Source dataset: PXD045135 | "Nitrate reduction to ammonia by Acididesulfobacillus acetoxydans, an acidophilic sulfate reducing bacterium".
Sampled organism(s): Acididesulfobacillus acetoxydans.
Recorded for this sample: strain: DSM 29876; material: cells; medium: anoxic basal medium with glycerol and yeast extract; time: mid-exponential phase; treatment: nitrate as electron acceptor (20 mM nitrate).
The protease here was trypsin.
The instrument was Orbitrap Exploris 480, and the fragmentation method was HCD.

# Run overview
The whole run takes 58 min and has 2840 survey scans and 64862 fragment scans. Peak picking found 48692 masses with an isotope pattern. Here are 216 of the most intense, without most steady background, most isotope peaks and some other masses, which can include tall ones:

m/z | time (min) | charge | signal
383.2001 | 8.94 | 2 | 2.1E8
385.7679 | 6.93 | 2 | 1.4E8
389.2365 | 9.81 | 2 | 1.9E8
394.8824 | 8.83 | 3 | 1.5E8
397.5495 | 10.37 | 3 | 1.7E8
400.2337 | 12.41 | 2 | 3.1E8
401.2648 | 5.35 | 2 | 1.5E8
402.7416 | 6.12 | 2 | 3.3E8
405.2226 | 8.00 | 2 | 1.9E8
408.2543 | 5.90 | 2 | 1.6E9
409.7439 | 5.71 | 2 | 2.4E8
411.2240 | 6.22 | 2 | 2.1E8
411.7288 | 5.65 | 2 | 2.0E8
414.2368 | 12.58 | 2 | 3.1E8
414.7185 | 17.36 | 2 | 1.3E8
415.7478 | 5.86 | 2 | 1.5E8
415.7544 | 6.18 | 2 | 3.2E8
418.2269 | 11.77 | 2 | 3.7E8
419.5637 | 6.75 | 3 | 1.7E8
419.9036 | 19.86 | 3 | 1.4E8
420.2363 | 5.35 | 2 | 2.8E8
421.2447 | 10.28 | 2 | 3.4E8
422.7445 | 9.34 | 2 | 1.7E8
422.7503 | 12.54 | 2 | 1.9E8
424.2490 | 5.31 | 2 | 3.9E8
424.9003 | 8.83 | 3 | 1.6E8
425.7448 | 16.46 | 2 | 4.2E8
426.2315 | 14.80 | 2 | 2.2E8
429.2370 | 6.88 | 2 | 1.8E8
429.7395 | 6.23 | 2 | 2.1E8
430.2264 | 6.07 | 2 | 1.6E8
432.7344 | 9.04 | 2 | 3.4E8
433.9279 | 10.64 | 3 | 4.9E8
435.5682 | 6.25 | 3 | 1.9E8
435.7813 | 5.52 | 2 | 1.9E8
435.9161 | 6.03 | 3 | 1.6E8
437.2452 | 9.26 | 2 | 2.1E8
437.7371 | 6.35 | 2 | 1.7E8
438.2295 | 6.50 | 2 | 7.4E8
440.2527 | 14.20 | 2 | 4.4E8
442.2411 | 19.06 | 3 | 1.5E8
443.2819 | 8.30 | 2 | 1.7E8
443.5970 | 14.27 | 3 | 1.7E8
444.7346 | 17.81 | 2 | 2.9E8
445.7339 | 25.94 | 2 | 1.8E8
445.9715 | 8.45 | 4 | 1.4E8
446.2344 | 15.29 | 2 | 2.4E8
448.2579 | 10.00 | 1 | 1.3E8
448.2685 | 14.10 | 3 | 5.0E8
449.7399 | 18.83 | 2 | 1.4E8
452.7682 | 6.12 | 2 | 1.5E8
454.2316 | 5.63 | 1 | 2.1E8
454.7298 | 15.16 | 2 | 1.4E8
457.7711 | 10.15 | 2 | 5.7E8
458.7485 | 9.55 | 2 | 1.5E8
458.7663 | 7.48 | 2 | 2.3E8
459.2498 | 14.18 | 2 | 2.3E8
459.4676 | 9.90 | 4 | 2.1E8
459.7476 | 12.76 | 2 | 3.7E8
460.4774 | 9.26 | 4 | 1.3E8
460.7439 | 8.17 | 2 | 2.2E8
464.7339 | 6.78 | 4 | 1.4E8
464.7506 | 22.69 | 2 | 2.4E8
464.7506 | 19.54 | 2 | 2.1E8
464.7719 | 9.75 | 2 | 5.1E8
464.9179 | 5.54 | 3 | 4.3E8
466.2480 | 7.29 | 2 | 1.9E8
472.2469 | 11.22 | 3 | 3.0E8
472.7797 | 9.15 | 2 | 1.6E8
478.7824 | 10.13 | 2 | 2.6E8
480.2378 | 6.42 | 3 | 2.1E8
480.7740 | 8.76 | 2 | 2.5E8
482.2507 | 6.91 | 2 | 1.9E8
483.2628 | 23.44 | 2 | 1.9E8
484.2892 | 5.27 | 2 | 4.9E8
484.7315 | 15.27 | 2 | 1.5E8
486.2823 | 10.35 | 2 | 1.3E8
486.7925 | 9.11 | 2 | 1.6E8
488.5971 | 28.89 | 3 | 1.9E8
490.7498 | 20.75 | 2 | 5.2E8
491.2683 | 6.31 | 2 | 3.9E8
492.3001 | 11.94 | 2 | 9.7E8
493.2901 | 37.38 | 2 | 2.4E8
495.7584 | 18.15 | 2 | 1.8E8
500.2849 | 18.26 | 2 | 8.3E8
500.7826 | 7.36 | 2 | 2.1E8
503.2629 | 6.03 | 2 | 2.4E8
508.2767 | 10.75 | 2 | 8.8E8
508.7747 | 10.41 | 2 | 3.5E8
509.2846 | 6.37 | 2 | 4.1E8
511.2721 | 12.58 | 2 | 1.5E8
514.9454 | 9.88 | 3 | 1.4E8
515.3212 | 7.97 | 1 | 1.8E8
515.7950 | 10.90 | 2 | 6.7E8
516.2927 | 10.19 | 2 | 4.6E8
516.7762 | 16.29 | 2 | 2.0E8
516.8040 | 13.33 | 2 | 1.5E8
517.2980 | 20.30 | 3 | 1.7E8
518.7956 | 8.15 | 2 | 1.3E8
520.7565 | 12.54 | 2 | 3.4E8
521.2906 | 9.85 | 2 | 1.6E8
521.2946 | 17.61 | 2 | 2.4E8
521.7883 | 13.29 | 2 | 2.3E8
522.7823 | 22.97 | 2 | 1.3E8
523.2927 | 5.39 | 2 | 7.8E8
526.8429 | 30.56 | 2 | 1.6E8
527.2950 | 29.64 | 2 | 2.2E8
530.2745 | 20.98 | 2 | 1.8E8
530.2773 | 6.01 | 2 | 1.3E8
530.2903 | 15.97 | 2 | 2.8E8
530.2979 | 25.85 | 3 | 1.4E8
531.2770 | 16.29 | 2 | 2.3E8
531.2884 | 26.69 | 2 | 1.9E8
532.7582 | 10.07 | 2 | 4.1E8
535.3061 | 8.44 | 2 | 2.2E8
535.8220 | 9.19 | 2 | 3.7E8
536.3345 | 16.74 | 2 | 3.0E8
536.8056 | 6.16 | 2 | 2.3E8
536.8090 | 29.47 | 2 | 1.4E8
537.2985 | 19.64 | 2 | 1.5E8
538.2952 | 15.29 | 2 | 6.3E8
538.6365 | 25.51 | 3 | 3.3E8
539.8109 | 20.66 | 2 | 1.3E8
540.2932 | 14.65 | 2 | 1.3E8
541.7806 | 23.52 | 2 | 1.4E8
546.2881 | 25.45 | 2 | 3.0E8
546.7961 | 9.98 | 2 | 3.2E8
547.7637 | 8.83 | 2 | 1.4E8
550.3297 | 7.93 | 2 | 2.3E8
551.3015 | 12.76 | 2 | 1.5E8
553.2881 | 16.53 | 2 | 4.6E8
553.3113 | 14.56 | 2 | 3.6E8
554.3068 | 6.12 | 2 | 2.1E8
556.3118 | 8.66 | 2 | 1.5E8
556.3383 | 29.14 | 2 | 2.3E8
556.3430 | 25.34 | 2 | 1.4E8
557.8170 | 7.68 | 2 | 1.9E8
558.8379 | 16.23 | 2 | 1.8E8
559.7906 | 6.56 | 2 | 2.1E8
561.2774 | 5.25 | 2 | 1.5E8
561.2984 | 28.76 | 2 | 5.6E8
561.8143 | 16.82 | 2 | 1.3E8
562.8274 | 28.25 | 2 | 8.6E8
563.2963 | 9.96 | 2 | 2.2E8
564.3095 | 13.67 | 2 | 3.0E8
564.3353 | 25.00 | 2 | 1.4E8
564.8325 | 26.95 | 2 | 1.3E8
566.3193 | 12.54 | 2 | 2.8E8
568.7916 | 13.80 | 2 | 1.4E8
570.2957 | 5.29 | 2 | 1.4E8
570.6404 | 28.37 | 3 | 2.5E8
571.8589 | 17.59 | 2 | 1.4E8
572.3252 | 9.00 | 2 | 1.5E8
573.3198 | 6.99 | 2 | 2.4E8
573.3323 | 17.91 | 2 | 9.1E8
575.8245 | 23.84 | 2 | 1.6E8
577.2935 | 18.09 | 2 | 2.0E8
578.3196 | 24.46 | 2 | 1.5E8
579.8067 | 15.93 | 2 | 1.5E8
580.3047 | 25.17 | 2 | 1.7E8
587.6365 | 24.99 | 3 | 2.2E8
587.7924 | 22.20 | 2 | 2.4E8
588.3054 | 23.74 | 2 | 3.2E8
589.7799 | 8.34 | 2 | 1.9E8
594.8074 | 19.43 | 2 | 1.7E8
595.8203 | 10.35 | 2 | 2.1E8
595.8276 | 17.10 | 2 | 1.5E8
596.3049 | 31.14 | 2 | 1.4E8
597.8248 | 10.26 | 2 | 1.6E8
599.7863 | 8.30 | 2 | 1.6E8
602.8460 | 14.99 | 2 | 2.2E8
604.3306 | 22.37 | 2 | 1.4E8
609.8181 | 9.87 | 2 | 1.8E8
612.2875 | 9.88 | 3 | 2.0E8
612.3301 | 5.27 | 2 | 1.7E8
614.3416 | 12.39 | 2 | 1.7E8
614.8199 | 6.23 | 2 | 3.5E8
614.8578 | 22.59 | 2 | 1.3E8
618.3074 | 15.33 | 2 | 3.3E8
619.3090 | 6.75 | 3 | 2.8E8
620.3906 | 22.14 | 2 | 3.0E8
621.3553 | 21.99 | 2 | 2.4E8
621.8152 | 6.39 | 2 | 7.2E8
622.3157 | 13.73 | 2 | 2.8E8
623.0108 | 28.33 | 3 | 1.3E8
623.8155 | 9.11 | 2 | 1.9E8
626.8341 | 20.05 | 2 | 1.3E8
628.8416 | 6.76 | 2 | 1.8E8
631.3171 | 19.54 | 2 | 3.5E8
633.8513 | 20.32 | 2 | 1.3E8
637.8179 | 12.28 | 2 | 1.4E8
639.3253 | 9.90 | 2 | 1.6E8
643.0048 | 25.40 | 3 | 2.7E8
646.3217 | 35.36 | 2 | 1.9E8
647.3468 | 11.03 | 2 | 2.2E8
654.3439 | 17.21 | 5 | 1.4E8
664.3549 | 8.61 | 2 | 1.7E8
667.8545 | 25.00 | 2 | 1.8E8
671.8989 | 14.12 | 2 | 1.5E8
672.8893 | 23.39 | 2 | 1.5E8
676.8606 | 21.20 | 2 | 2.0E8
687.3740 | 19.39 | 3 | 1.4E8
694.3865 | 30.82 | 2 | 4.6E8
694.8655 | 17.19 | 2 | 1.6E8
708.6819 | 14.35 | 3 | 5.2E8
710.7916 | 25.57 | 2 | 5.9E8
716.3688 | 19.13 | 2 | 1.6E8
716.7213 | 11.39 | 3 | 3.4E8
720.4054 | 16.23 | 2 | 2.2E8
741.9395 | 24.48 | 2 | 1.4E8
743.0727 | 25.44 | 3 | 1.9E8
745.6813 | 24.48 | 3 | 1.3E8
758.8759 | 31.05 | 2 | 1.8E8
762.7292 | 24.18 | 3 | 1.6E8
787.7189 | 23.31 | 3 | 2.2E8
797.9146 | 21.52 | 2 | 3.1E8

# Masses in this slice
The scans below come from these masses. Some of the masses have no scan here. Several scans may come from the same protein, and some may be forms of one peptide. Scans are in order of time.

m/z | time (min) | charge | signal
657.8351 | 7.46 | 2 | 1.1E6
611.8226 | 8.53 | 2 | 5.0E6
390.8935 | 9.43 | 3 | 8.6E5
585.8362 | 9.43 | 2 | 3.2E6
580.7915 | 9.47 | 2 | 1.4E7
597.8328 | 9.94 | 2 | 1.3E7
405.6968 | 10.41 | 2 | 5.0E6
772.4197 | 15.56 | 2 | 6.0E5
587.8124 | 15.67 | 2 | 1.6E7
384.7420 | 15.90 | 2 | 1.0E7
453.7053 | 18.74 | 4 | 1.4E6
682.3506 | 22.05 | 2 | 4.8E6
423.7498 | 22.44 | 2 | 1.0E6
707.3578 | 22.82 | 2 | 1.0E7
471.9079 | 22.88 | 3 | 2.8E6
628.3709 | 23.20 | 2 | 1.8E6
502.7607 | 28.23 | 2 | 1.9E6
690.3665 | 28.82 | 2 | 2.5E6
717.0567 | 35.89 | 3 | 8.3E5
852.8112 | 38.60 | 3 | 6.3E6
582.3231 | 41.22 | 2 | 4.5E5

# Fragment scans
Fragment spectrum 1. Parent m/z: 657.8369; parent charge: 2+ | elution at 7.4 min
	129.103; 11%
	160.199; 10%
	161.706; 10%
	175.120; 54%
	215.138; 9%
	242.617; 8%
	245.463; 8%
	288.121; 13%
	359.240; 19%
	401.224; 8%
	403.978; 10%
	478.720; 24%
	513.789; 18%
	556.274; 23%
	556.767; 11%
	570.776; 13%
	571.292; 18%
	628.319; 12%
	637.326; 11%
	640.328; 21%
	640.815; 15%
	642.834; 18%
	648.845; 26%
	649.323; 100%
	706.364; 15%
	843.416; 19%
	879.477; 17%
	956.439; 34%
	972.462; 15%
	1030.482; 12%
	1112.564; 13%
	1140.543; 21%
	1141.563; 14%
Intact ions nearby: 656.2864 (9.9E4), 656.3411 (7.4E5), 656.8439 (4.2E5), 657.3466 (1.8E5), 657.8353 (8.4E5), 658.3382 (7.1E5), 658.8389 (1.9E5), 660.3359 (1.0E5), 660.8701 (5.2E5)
Annotated peaks: 175.120 y1 | 359.240 y3 | 706.364 y6 | 843.416 y7 | 972.462 y8 | 956.439 b8 | 478.720 b8++ | 1140.543 b10 | 570.776 b10++ | 556.274 y9-NH3++ | 649.323 prec-NH3++
Proposed peptide: SVREHSMEIAR
Certainty: 99%
Runners-up: n/a

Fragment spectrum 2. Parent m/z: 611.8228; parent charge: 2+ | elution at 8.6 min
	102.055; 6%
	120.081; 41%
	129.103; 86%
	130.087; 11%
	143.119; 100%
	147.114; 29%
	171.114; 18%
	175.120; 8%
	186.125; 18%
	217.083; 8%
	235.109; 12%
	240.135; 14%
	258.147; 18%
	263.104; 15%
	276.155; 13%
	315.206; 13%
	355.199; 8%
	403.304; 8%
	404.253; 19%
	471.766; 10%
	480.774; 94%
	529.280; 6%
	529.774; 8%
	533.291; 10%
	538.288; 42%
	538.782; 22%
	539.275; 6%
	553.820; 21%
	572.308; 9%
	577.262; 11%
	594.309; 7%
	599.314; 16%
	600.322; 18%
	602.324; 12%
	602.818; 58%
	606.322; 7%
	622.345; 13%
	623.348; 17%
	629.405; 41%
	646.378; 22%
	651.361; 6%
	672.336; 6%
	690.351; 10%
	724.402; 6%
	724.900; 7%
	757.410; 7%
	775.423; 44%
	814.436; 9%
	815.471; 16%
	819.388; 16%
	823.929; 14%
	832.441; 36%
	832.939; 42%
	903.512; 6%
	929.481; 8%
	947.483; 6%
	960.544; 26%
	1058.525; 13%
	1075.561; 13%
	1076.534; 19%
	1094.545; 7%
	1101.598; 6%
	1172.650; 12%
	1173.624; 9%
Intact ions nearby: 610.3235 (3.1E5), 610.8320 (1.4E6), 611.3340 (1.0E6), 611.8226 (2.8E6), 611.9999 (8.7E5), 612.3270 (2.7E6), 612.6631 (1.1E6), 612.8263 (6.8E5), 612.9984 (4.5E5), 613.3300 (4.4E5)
Annotated peaks: 147.114 y1 | 276.155 y2 | 404.253 y3 | 533.291 y4 | 646.378 y5 | 775.423 y6 | 903.512 y7 | 960.544 y8 | 480.774 y8++ | 1075.561 y9 | 538.288 y9++ | 263.104 b2 | 577.262 b5 | 690.351 b6 | 819.388 b7 | 947.483 b8 | 1076.534 b9 | 129.103 y1-H2O | 130.087 y1-NH3 | 258.147 y2-H2O | 757.410 y6-H2O | 471.766 y8-H2O++ | 529.280 y9-H2O++ | 529.774 y9-NH3++ | 672.336 b6-H2O | 929.481 b8-H2O | 1058.525 b9-H2O | 235.109 a2 | 602.818 prec-H2O++ | 186.125 GK internal | 102.055 immonium E | 120.081 immonium F
Proposed peptide: FDGKELEKEK
Certainty: 99%
Runners-up: n/a
Probable second peptide in the scan: GISEFKAATNGEPEKKK/3 at m/z 612.00, with 171.114 b2 | 403.304 y3 | 629.405 y5 | 815.471 y7 | 1101.598 y10

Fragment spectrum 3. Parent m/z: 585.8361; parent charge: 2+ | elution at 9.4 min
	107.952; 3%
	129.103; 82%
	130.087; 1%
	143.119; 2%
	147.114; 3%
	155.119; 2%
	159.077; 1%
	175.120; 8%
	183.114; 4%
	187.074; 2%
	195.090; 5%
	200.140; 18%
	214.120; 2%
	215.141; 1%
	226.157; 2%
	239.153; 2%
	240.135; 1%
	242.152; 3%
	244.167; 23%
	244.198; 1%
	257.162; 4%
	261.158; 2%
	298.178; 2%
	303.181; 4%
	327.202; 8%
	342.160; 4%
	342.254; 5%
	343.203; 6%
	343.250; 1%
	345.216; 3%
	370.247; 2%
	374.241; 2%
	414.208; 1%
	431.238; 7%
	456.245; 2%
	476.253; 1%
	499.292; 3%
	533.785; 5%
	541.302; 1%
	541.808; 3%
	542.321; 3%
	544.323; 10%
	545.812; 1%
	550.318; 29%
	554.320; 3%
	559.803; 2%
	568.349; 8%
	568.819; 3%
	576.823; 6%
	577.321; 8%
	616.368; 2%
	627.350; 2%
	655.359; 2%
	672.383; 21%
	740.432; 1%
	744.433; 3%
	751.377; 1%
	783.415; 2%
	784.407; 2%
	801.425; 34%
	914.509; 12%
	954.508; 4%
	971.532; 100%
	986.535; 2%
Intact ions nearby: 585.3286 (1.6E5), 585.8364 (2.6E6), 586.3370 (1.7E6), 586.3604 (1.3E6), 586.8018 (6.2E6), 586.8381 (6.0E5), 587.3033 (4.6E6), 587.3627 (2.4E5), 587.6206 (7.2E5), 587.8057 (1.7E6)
Annotated peaks: 175.120 y1 | 303.181 y2 | 431.238 y3 | 544.323 y4 | 672.383 y5 | 801.425 y6 | 914.509 y7 | 971.532 y8 | 550.318 y9++ | 200.140 b2 | 257.162 b3 | 370.247 b4 | 499.292 b5 | 627.350 b6 | 740.432 b7 | 414.208 y3-NH3 | 655.359 y5-NH3 | 783.415 y6-H2O | 784.407 y6-NH3 | 954.508 y8-NH3 | 541.808 y9-NH3++ | 183.114 b2-NH3 | 239.153 b3-H2O | 240.135 b3-NH3 | 342.254 a4 | 577.321 prec-NH3++ | 242.152 QL internal
Proposed peptide: AKGLEQLQQR
Certainty: 99%
Runners-up: n/a
Probable second peptide in the scan: GENQQEILNK/2 at m/z 586.80, with 147.114 y1 | 187.074 b2 | 261.158 y2 | 374.241 y3 | 616.368 y5 | 744.433 y6 | 986.535 y8

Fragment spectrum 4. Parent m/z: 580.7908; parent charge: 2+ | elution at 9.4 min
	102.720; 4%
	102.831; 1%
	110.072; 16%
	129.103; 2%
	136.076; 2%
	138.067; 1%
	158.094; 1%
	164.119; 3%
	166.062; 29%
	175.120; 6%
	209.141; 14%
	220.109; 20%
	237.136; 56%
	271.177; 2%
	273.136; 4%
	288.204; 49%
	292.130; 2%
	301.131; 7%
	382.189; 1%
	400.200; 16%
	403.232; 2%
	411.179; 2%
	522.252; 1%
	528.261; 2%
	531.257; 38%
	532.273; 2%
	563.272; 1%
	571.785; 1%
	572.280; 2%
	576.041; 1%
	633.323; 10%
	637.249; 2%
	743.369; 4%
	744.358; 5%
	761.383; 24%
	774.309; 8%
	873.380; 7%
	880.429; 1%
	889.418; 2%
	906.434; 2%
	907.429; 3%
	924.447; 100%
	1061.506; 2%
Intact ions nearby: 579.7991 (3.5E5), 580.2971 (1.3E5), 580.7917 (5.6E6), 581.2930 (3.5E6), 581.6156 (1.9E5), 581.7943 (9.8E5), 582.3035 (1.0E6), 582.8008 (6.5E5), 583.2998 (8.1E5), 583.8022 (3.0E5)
Annotated peaks: 175.120 y1 | 288.204 y2 | 403.232 y3 | 532.273 y4 | 633.323 y5 | 761.383 y6 | 924.447 y7 | 1061.506 y8 | 531.257 y8++ | 237.136 b2 | 400.200 b3 | 528.261 b4 | 873.380 b7 | 158.094 y1-NH3 | 271.177 y2-NH3 | 743.369 y6-H2O | 744.358 y6-NH3 | 906.434 y7-H2O | 522.252 y8-H2O++ | 382.189 b3-H2O | 209.141 a2 | 571.785 prec-H2O++ | 572.280 prec-NH3++ | 273.136 HY-CO internal | 292.130 YQ internal | 301.131 HY internal | 110.072 immonium H | 136.076 immonium Y
Proposed peptide: VHYQTEDLR
Certainty: 99%
Runners-up: n/a

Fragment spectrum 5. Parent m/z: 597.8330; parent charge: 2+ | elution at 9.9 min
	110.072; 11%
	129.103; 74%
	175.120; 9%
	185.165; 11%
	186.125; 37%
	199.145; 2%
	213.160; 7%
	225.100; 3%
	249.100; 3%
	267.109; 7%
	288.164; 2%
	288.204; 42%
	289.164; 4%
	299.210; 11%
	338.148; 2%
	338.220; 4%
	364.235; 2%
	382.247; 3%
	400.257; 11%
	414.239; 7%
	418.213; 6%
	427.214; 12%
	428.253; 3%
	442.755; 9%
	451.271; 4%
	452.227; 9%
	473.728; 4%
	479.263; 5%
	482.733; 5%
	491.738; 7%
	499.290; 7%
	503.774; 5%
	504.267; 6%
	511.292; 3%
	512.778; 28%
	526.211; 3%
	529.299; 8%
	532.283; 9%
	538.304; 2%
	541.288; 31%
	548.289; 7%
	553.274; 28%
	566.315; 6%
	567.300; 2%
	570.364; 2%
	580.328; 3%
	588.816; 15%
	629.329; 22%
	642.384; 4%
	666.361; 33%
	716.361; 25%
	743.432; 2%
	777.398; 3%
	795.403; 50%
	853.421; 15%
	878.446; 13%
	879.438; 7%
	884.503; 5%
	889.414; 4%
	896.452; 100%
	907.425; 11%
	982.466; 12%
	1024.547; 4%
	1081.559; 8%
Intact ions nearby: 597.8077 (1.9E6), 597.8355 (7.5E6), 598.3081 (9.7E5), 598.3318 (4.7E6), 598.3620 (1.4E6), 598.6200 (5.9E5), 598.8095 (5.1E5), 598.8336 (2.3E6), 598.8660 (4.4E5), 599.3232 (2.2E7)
Annotated peaks: 175.120 y1 | 289.164 y2 | 452.227 y3 | 553.274 y4 | 666.361 y5 | 795.403 y6 | 896.452 y7 | 1024.547 y8 | 512.778 y8++ | 1081.559 y9 | 541.288 y9++ | 299.210 b3 | 400.257 b4 | 529.299 b5 | 642.384 b6 | 743.432 b7 | 777.398 y6-H2O | 878.446 y7-H2O | 503.774 y8-H2O++ | 504.267 y8-NH3++ | 532.283 y9-H2O++ | 382.247 b4-H2O | 511.292 b5-H2O | 186.125 GK internal
Proposed peptide: LGKTELTYNR
Certainty: 99%
Runners-up: n/a
Probable second peptide in the scan: VLEHSPEDIR/2 at m/z 597.81, with 213.160 b2 | 288.204 y2 | 479.263 b4 | 629.329 y5 | 716.361 y6 | 853.421 y7 | 907.425 b8 | 982.466 y8

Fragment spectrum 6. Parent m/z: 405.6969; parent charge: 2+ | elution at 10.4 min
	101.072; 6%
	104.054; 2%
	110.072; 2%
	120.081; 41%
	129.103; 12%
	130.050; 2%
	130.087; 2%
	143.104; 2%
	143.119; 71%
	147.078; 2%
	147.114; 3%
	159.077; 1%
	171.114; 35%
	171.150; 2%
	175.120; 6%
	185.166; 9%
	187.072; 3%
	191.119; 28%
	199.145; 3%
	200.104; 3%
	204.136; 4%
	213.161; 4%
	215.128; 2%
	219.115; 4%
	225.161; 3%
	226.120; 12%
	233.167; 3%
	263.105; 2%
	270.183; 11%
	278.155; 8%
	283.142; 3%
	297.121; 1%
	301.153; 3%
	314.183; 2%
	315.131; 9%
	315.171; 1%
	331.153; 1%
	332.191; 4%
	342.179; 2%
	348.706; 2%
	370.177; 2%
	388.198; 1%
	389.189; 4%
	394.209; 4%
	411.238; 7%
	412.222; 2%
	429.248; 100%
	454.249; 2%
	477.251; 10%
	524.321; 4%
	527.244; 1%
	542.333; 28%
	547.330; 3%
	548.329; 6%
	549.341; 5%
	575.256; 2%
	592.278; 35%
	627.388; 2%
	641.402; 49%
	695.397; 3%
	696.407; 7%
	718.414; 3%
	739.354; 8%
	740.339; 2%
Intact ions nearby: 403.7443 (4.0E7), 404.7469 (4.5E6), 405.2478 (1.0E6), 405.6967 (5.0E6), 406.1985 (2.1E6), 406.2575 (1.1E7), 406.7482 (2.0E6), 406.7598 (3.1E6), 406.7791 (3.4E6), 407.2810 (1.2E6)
Annotated peaks: 147.114 y1 | 278.155 y2 | 477.251 y4 | 592.278 y5 | 739.354 y6 | 370.177 y6++ | 219.115 b2 | 129.103 y1-H2O | 130.087 y1-NH3 | 389.189 y3-NH3 | 575.256 y5-NH3 | 191.119 a2 | 315.131 DAQ internal | 101.072 immonium Q | 104.054 immonium M | 120.081 immonium F
Proposed peptide: AFDAQMK
Certainty: 98%
Runners-up: n/a
Probable second peptide in the scan: AVVLPQGK/2 at m/z 406.26, with 171.114 b2 | 204.136 y2 | 270.183 b3 | 429.248 y4 | 542.333 y5 | 641.402 y6

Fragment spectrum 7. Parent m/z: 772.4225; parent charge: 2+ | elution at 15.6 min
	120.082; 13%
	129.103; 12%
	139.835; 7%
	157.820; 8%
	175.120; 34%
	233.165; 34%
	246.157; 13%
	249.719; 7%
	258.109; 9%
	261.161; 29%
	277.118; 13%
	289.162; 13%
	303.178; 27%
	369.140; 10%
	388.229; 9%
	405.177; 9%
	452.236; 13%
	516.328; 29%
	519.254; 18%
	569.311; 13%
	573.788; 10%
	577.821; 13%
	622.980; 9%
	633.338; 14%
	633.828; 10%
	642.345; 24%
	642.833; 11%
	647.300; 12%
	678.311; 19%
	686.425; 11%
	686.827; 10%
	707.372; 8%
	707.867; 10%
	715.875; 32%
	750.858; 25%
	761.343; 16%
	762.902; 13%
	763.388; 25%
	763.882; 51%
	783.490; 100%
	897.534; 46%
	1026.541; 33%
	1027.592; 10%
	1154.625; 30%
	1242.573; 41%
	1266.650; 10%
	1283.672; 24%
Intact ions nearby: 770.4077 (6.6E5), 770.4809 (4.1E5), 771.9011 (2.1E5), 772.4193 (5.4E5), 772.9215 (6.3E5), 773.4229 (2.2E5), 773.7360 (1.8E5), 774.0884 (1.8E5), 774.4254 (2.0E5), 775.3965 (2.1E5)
Annotated peaks: 175.120 y1 | 289.162 y2 | 388.229 y3 | 516.328 y4 | 686.425 y6 | 783.490 y7 | 897.534 y8 | 1154.625 y10 | 577.821 y10++ | 1283.672 y11 | 642.345 y11++ | 715.875 y12++ | 261.161 b2 | 647.300 b5 | 761.343 b6 | 569.311 y10-NH3++ | 1266.650 y11-NH3 | 633.338 y11-H2O++ | 633.828 y11-NH3++ | 707.372 y12-NH3++ | 233.165 a2 | 258.109 EQ internal | 277.118 FE internal | 405.177 FEQ internal | 120.082 immonium F
Proposed peptide: IFEQENPGIKVNR
Certainty: 99%
Runners-up: n/a

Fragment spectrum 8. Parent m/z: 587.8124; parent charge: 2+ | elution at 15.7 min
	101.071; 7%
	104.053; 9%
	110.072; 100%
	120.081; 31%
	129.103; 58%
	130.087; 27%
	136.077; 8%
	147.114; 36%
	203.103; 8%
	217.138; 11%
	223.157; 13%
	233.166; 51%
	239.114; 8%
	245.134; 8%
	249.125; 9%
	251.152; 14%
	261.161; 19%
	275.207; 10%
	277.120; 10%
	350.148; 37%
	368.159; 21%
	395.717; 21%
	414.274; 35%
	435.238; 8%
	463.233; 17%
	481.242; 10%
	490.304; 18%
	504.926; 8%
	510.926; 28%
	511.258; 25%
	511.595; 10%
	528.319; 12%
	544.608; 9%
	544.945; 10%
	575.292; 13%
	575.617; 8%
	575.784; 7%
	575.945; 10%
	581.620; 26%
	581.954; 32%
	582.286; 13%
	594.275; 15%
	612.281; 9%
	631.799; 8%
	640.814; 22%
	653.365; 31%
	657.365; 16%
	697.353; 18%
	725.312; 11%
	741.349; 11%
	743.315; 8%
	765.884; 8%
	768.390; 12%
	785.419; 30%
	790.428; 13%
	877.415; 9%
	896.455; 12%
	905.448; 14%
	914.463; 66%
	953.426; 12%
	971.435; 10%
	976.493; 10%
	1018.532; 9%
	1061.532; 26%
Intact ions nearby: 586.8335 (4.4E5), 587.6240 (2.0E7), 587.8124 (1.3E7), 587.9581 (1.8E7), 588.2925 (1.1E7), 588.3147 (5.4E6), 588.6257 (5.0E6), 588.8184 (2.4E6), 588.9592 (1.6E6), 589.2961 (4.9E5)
Relative to scan 7, this peptide measures about 369.22 Da lighter. Recurring here: scan 7's b2. Moved by the same mass: that scan's y7 to 414.274 (y4 here), y8 to 528.319 (y5 here), y10 to 785.419 (y7 here), y11 to 914.463 (y8 here).
Annotated peaks: 147.114 y1 | 414.274 y4 | 528.319 y5 | 657.365 y6 | 785.419 y7 | 914.463 y8 | 1061.532 y9 | 261.161 b2 | 129.103 y1-H2O | 130.087 y1-NH3 | 768.390 y7-NH3 | 896.455 y8-H2O | 233.166 a2 | 101.071 immonium Q | 120.081 immonium F
Proposed peptide: IFEQENPGIK
Certainty: 99%
Runners-up: n/a
Probable second peptide in the scan: ETHLMMLDHYSQKK/3 at m/z 587.62, with 275.207 y2 | 368.159 b3 | 481.242 b4 | 490.304 y4 | 612.281 b5 | 653.365 y5 | 790.428 y6 | 905.448 y7 | 971.435 b8 | 1018.532 y8

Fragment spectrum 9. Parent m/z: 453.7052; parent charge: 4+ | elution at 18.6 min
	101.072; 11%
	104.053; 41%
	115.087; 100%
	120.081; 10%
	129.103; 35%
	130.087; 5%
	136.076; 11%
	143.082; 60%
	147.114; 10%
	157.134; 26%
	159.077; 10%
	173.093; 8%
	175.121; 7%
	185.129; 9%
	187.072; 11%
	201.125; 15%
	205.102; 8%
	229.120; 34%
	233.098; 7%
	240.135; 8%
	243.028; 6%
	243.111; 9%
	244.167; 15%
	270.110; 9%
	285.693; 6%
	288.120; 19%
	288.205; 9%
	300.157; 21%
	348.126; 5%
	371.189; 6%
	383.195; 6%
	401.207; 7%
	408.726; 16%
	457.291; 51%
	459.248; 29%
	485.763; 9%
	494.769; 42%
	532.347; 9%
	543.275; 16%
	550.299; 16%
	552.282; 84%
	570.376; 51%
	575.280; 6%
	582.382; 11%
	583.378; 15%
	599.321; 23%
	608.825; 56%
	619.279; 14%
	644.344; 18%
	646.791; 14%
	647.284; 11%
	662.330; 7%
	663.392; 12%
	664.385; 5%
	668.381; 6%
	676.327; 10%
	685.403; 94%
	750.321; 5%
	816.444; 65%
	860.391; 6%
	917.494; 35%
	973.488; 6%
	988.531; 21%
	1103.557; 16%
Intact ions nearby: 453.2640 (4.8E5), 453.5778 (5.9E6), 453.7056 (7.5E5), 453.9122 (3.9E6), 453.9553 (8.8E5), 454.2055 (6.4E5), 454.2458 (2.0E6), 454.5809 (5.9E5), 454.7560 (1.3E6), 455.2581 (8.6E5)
Annotated peaks: 147.114 y1 | 619.279 y5 | 750.321 y6 | 646.791 y11++ | 129.103 y1-H2O | 130.087 y1-NH3 | 860.391 y7-H2O | 233.098 a2 | 104.053 immonium M
Proposed peptide: MEKMPGMEKMPDMEK
Certainty: 90%
Runners-up: n/a
Probable second peptide in the scan: AALDATMDLGRPK/3 at m/z 453.58, with 143.082 b2 | 244.167 y2 | 371.189 b4 | 457.291 y4 | 543.275 b6 | 570.376 y5 | 685.403 y6 | 816.444 y7 | 1103.557 y10

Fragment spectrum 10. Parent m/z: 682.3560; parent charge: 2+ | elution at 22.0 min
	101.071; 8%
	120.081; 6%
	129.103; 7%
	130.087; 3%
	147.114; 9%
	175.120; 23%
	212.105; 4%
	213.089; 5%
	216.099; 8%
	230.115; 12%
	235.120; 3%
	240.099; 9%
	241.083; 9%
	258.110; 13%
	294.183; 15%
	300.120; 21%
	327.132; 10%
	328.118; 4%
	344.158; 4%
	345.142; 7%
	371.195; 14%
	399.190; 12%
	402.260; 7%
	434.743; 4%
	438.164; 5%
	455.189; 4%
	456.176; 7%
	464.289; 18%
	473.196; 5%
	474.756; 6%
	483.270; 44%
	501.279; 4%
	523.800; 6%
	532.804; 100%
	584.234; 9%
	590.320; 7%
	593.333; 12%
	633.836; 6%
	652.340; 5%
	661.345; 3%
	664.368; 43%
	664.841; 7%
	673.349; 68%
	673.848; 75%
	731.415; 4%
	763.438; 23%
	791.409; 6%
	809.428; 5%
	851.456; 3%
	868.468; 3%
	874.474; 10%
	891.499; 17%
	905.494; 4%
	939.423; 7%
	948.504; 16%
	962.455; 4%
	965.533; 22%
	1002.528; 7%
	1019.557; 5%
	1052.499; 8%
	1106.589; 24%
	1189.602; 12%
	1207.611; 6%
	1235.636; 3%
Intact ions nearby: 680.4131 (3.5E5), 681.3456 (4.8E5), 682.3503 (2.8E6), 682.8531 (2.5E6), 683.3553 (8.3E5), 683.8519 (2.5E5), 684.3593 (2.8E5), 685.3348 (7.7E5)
Annotated peaks: 147.114 y1 | 294.183 y2 | 464.289 y4 | 593.333 y5 | 664.368 y6 | 763.438 y7 | 891.499 y8 | 1019.557 y9 | 1106.589 y10 | 1235.636 y11 | 258.110 b2 | 345.142 b3 | 129.103 y1-H2O | 130.087 y1-NH3 | 874.474 y8-NH3 | 1002.528 y9-NH3 | 501.279 y9-H2O++ | 240.099 b2-H2O | 241.083 b2-NH3 | 327.132 b3-H2O | 328.118 b3-NH3 | 455.189 b4-H2O | 456.176 b4-NH3 | 584.234 b5-NH3 | 939.423 b9-H2O | 1052.499 b10-H2O | 101.071 a1 | 230.115 a2 | 673.349 prec-H2O++ | 216.099 SQ internal | 344.158 SQQ internal | 371.195 AEGL internal | 120.081 immonium F | 673.848 prec-H2O++ 13C
Proposed peptide: QESQQVAEGLFK
Certainty: 90%
Runners-up: n/a

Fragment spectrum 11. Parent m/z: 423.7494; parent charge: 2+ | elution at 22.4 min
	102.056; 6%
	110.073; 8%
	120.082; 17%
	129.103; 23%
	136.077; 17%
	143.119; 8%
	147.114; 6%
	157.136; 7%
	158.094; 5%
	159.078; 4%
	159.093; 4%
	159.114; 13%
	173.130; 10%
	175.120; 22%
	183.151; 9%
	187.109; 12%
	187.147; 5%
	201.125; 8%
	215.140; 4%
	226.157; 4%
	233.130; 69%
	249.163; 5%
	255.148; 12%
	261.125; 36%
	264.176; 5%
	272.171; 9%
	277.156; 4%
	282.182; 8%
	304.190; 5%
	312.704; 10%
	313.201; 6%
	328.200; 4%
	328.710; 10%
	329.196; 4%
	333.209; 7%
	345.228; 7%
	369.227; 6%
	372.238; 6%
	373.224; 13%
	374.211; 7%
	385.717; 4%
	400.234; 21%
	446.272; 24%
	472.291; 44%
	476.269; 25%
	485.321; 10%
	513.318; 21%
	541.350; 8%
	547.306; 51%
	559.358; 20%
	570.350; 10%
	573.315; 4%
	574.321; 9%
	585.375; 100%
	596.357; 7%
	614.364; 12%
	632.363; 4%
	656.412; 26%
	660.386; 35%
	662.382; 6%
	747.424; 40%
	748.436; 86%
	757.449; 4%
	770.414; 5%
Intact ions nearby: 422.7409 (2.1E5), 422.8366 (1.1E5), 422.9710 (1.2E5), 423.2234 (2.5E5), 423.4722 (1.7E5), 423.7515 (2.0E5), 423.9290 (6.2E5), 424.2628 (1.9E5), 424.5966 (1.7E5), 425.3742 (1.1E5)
Annotated peaks: 175.120 y1 | 345.228 y3 | 476.269 y4 | 547.306 y5 | 660.386 y6 | 747.424 y7 | 374.211 y7++ | 187.109 b2 | 158.094 y1-NH3 | 328.200 y3-NH3 | 282.182 b3-H2O | 159.114 a2
Proposed peptide: VSLAMIGR
Certainty: 99%
Runners-up: n/a
Probable second peptide in the scan: RGSVLTPLGTLR/3 at m/z 423.93, with 400.234 b4 | 513.318 b5 | 559.358 y5 | 614.364 b6 | 656.412 y6

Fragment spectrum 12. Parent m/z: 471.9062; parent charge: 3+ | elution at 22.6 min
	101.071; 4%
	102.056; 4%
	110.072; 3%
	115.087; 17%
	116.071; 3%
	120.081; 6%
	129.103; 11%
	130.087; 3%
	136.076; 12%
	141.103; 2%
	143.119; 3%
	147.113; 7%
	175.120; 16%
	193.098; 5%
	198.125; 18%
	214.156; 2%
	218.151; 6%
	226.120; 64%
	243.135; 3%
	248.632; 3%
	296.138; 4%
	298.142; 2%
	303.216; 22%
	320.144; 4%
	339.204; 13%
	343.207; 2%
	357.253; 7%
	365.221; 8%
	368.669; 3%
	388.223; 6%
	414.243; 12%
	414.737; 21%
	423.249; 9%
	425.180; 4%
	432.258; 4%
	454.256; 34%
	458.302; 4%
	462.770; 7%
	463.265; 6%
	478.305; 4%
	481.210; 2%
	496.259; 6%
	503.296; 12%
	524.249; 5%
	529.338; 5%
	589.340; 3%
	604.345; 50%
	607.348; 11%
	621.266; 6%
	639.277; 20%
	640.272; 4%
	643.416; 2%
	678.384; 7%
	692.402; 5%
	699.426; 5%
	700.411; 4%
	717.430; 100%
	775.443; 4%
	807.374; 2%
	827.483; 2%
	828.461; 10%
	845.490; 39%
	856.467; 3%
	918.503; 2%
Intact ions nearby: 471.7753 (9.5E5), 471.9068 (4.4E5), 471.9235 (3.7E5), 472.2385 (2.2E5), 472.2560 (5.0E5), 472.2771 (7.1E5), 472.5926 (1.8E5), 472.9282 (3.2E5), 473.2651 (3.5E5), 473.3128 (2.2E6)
Annotated peaks: 147.113 y1 | 218.151 y2 | 365.221 y3 | 478.305 y4 | 607.348 y5 | 678.384 y6 | 775.443 y7 | 388.223 y7++ | 296.138 b3 | 425.180 b4 | 524.249 b5 | 639.277 b6 | 320.144 b6++ | 368.669 b7++ | 807.374 b8 | 129.103 y1-H2O | 130.087 y1-NH3 | 589.340 y5-H2O | 621.266 b6-H2O | 102.056 immonium E | 110.072 immonium H | 120.081 immonium F
Proposed peptide: TGHEVDPAEIFAK
Certainty: 99%
Runners-up: n/a
Probable second peptide in the scan: GYKFPEYATPIK/3 at m/z 471.92, with 357.253 y3 | 458.302 y4 | 496.259 b4 | 529.338 y5 | 692.402 y6 | 918.503 y8

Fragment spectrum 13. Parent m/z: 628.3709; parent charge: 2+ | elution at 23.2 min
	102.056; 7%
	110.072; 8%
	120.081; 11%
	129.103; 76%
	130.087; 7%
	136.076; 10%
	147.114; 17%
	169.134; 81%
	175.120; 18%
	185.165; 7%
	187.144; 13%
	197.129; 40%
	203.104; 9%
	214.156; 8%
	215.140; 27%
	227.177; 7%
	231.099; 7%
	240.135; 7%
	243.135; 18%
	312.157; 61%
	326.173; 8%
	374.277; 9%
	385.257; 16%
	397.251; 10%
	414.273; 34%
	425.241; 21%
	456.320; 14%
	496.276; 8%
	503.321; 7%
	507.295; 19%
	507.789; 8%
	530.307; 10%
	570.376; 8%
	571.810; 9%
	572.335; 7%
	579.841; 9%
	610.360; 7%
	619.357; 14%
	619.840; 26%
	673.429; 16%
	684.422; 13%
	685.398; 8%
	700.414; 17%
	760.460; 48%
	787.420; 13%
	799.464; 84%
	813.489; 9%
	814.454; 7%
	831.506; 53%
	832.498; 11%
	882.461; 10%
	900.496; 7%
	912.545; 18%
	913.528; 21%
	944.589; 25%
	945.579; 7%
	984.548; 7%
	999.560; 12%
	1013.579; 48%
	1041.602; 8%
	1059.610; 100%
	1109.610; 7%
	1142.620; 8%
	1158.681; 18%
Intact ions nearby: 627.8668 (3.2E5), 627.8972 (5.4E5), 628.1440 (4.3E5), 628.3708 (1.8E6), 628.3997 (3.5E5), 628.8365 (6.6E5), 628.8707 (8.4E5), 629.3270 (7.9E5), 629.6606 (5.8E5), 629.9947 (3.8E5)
Annotated peaks: 147.114 y1 | 374.277 y3 | 503.321 y4 | 673.429 y6 | 760.460 y7 | 831.506 y8 | 944.589 y9 | 1059.610 y10 | 530.307 y10++ | 1158.681 y11 | 579.841 y11++ | 197.129 b2 | 312.157 b3 | 425.241 b4 | 496.276 b5 | 882.461 b9 | 129.103 y1-H2O | 130.087 y1-NH3 | 813.489 y8-H2O | 1041.602 y10-H2O | 169.134 a2 | 619.357 prec-H2O++ | 215.140 IE-CO internal | 243.135 IE internal | 102.056 immonium E
Proposed peptide: PVDLASGIEKVK
Certainty: 99%
Runners-up: n/a

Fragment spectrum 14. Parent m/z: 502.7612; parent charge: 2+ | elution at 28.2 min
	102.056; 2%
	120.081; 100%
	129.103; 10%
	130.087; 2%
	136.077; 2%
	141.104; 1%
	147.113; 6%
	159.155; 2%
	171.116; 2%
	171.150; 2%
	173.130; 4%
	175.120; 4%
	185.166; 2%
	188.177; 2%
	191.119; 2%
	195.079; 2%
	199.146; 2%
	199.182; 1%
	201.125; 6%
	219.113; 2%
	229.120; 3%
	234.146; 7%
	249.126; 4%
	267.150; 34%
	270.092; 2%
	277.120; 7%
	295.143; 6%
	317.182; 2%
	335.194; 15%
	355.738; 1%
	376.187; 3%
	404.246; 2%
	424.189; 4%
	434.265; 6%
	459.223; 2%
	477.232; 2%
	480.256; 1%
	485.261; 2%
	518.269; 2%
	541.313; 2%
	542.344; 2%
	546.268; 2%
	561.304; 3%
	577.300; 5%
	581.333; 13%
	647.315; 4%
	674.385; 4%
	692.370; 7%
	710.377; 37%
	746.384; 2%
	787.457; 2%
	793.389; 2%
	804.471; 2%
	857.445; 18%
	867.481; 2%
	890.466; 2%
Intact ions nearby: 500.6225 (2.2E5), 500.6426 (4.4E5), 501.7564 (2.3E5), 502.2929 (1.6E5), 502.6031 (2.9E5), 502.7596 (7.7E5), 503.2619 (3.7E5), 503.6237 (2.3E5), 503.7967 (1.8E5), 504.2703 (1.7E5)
Annotated peaks: 147.113 y1 | 234.146 y2 | 335.194 y3 | 434.265 y4 | 581.333 y5 | 710.377 y6 | 857.445 y7 | 295.143 b2 | 424.189 b3 | 129.103 y1-H2O | 130.087 y1-NH3 | 317.182 y3-H2O | 692.370 y6-H2O | 267.150 a2 | 173.130 VT-CO internal | 201.125 VT internal | 249.126 FE-CO internal | 277.120 FE internal | 376.187 EFV internal | 102.056 immonium E | 120.081 immonium F
Proposed peptide: FFEFVTSK
Certainty: 99%
Runners-up: n/a

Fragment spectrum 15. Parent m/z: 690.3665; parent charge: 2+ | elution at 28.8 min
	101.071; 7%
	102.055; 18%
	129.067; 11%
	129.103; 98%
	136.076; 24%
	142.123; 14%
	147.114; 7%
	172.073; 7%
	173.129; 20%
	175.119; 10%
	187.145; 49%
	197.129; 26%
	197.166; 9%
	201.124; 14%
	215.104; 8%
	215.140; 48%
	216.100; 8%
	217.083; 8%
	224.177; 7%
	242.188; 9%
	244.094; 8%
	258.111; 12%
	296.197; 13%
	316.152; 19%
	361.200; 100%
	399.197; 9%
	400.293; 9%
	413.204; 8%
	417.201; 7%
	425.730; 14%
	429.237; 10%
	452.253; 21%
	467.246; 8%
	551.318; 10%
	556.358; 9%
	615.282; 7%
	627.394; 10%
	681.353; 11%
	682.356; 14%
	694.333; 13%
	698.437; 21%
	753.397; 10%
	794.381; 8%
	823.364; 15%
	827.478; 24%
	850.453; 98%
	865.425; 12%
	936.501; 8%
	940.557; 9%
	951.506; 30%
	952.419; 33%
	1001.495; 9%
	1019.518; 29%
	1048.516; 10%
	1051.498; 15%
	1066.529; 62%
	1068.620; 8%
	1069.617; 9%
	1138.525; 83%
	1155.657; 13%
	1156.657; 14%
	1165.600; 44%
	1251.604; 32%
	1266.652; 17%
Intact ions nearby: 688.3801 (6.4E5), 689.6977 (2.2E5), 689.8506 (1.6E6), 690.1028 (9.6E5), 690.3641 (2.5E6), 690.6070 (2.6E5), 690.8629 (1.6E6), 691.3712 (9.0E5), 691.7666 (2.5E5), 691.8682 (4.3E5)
Annotated peaks: 147.114 y1 | 452.253 y4 | 551.318 y5 | 682.356 y6 | 753.397 y7 | 850.453 y8 | 425.730 y8++ | 951.506 y9 | 1066.529 y10 | 1165.600 y11 | 1266.652 y12 | 215.140 b2 | 429.237 b4 | 129.103 y1-H2O | 467.246 y9-H2O++ | 1048.516 y10-H2O | 197.129 b2-H2O | 296.197 b3-H2O | 187.145 a2 | 681.353 prec-H2O++ | 316.152 TVD internal | 413.204 VDTP internal | 417.201 TVDT internal
Proposed peptide: ITVDTPAMVSAFK
Certainty: 99%
Runners-up: n/a
Probable second peptide in the scan: AGEAPRPDAYSENELSGAIEAAVRPGK/4 at m/z 689.60, with 129.067 b2 | 258.111 b3 | 556.358 y5 | 627.394 y6 | 698.437 y7 | 794.381 b8 | 827.478 y8 | 865.425 b9 | 940.557 y9 | 1068.620 y11 | 1155.657 y12

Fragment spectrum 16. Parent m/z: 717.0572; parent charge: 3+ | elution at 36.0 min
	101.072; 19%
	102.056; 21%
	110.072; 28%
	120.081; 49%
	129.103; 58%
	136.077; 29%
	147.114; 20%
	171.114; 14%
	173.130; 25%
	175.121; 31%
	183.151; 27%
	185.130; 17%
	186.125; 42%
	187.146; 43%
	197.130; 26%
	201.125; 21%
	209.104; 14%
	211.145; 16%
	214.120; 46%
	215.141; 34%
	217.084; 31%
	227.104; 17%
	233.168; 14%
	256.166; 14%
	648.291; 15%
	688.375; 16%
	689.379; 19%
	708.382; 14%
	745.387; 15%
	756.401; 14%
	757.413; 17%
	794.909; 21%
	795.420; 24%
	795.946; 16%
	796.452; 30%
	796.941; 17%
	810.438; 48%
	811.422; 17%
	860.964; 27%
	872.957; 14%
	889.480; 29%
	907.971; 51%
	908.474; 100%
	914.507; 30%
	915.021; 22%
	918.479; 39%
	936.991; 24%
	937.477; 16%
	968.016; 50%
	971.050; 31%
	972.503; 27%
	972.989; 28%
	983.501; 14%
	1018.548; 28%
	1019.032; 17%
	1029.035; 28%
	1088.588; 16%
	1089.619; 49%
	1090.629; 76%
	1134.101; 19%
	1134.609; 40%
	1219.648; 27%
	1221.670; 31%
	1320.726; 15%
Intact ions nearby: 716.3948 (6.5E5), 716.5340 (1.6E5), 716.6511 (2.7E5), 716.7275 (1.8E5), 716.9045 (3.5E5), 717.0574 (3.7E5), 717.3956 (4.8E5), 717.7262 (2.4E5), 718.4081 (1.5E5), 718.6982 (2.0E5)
Relative to scan 15, the neutral mass is about 769.43 Da heavier. Shared peaks include scan 15's b2 and y1. Shifted by that mass, divided by the ion's charge: scan 15's y4 to 1221.670 (y10 here), y5 to 1320.726 (y11 here), y8++ to 810.438 (y14++ here).
Annotated peaks: 147.114 y1 | 1221.670 y10 | 1320.726 y11 | 810.438 y14++ | 860.964 y15++ | 918.479 y16++ | 968.016 y17++ | 1018.548 y18++ | 215.141 b2 | 129.103 y1-H2O | 197.130 b2-H2O | 187.146 a2 | 110.072 immonium H | 120.081 immonium F | 136.077 immonium Y
Proposed peptide: ITVDTPAMVSAFKYLHDLK
Certainty: 99%
Runners-up: n/a

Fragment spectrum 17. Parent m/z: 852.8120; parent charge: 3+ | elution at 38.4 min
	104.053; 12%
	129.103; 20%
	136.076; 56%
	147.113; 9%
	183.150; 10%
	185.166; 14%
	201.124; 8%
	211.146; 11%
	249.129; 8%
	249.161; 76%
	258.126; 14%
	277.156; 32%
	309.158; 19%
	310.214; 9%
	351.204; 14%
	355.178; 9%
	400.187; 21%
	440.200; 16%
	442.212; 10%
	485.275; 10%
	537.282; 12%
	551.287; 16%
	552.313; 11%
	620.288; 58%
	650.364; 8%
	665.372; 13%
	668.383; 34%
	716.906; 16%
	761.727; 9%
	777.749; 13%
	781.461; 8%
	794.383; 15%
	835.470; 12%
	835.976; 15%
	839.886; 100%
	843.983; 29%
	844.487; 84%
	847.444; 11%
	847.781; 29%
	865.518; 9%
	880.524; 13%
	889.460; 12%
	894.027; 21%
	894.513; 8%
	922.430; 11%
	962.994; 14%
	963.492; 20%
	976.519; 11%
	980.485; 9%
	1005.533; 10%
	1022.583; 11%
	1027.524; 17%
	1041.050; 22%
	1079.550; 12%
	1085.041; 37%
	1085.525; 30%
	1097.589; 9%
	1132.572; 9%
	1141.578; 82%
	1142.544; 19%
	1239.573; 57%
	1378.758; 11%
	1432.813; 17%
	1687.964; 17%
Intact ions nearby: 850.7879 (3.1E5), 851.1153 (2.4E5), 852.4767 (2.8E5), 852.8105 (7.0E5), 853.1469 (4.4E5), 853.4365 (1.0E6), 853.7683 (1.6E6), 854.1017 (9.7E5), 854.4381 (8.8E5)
Annotated peaks: 147.113 y1 | 552.313 y4 | 865.518 y7 | 1378.758 y12 | 1687.964 y15 | 844.487 y15++ | 894.027 y16++ | 1022.583 y18++ | 400.187 b4 | 129.103 y1-H2O | 835.470 y15-H2O++ | 835.976 y15-NH3++ | 136.076 immonium Y
Proposed peptide: IGNDIWAVPIVN[Deamidated]GNNLSLLYNKK
Certainty: 50%
Runners-up: IGNDIWAVPIVNGN[Deamidated]NLSLLYNKK [10%]; IGNDIWAVPIVNGNN[Deamidated]LSLLYNKK [10%]
Localization is not certain.

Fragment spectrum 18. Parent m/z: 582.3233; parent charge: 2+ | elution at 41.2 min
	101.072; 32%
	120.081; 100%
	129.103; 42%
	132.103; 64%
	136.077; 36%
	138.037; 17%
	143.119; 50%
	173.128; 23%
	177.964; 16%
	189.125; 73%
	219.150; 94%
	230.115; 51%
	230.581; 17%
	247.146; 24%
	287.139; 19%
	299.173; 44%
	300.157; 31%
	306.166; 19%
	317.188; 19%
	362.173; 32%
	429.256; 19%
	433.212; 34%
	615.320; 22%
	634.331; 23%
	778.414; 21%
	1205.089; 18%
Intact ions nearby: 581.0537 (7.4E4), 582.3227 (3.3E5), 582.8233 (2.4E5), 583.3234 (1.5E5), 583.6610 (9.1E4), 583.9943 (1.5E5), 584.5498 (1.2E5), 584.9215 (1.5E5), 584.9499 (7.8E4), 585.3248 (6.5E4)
Annotated peaks: 132.103 y1 | 189.125 y2 | 317.188 y3 | 247.146 b2 | 362.173 b3 | 433.212 b4 | 299.173 y3-H2O | 300.157 y3-NH3 | 615.320 b6-H2O | 219.150 a2 | 230.115 TQ internal | 287.139 TQG internal | 101.072 immonium Q | 120.081 immonium F
Proposed peptide: FVDALSLTQGL
Certainty: 99%
Runners-up: n/a

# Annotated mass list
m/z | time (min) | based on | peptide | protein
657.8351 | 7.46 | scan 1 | SVREHSMEIAR | 2Fe-2S ferredoxin-type iron-sulfur binding domain protein (A0A8S0XXD4)
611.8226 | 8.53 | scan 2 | FDGKELEKEK | Mitochondrial-processing peptidase subunit beta (A0A8S0W9E5)
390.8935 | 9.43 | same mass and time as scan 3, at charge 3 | AKGLEQLQQR | 2Fe-2S ferredoxin-type iron-sulfur binding domain protein (A0A8S0XXD4)
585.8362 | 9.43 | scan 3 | AKGLEQLQQR | 2Fe-2S ferredoxin-type iron-sulfur binding domain protein (A0A8S0XXD4)
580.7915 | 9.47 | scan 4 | VHYQTEDLR | Bacterial extracellular solute-binding protein (A0A8S0XBP5)
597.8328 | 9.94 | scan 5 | LGKTELTYNR | Mitochondrial-processing peptidase subunit beta (A0A8S0W9E5)
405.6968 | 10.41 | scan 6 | AFDAQMK | Bacterial extracellular solute-binding protein (A0A8S0XBP5)
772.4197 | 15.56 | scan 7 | IFEQENPGIKVNR | Bacterial extracellular solute-binding protein (A0A8S0XBP5)
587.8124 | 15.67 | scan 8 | IFEQENPGIK | Bacterial extracellular solute-binding protein (A0A8S0XBP5)
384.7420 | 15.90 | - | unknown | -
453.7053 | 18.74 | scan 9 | MEKMPGMEKMPDMEK | 2Fe-2S ferredoxin-type iron-sulfur binding domain protein (A0A8S0XXD4)
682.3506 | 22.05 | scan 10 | QESQQVAEGLFK | Bacterial extracellular solute-binding protein (A0A8S0XBP5)
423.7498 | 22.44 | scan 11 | VSLAMIGR | Mitochondrial-processing peptidase subunit beta (A0A8S0W9E5)
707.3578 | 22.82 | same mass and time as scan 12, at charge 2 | TGHEVDPAEIFAK | Mitochondrial-processing peptidase subunit beta (A0A8S0W9E5)
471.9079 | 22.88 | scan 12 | TGHEVDPAEIFAK | Mitochondrial-processing peptidase subunit beta (A0A8S0W9E5)
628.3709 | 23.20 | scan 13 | PVDLASGIEKVK | 2Fe-2S ferredoxin-type iron-sulfur binding domain protein (A0A8S0XXD4)
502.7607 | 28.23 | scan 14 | FFEFVTSK | Bacterial extracellular solute-binding protein (A0A8S0XBP5)
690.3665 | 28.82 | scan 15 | ITVDTPAMVSAFK | Bacterial extracellular solute-binding protein (A0A8S0XBP5)
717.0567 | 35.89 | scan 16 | ITVDTPAMVSAFKYLHDLK | Bacterial extracellular solute-binding protein (A0A8S0XBP5)
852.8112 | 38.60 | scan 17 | IGNDIWAVPIVN[Deamidated]GNNLSLLYNKK (only a guess) | Bacterial extracellular solute-binding protein (A0A8S0XBP5), if the peptide is right
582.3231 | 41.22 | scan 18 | FVDALSLTQGL | 2Fe-2S ferredoxin-type iron-sulfur binding domain protein (A0A8S0XXD4)

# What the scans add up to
- Scans 1, 3, 9, 13 and 18: 5 peptides of 2Fe-2S ferredoxin-type iron-sulfur binding domain protein (DEACI_0771, A0A8S0XXD4). These scans cover residues 1-15, 109-120, 241-250, 574-584 and 601-611 of its 611 residues.
- Scans 2, 5, 11 and 12: 4 peptides of Mitochondrial-processing peptidase subunit beta (DEACI_0968, A0A8S0W9E5). These scans cover residues 111-120, 357-366 and 398-418 of its 422 residues.
- Scans 4, 6, 7, 8, 10, 14, 15 and 16: 8 peptides of Bacterial extracellular solute-binding protein (DEACI_0577, A0A8S0XBP5). These scans cover residues 58-86, 220-238, 247-258 and 325-332 of its 424 residues. Scan 17 may belong here too.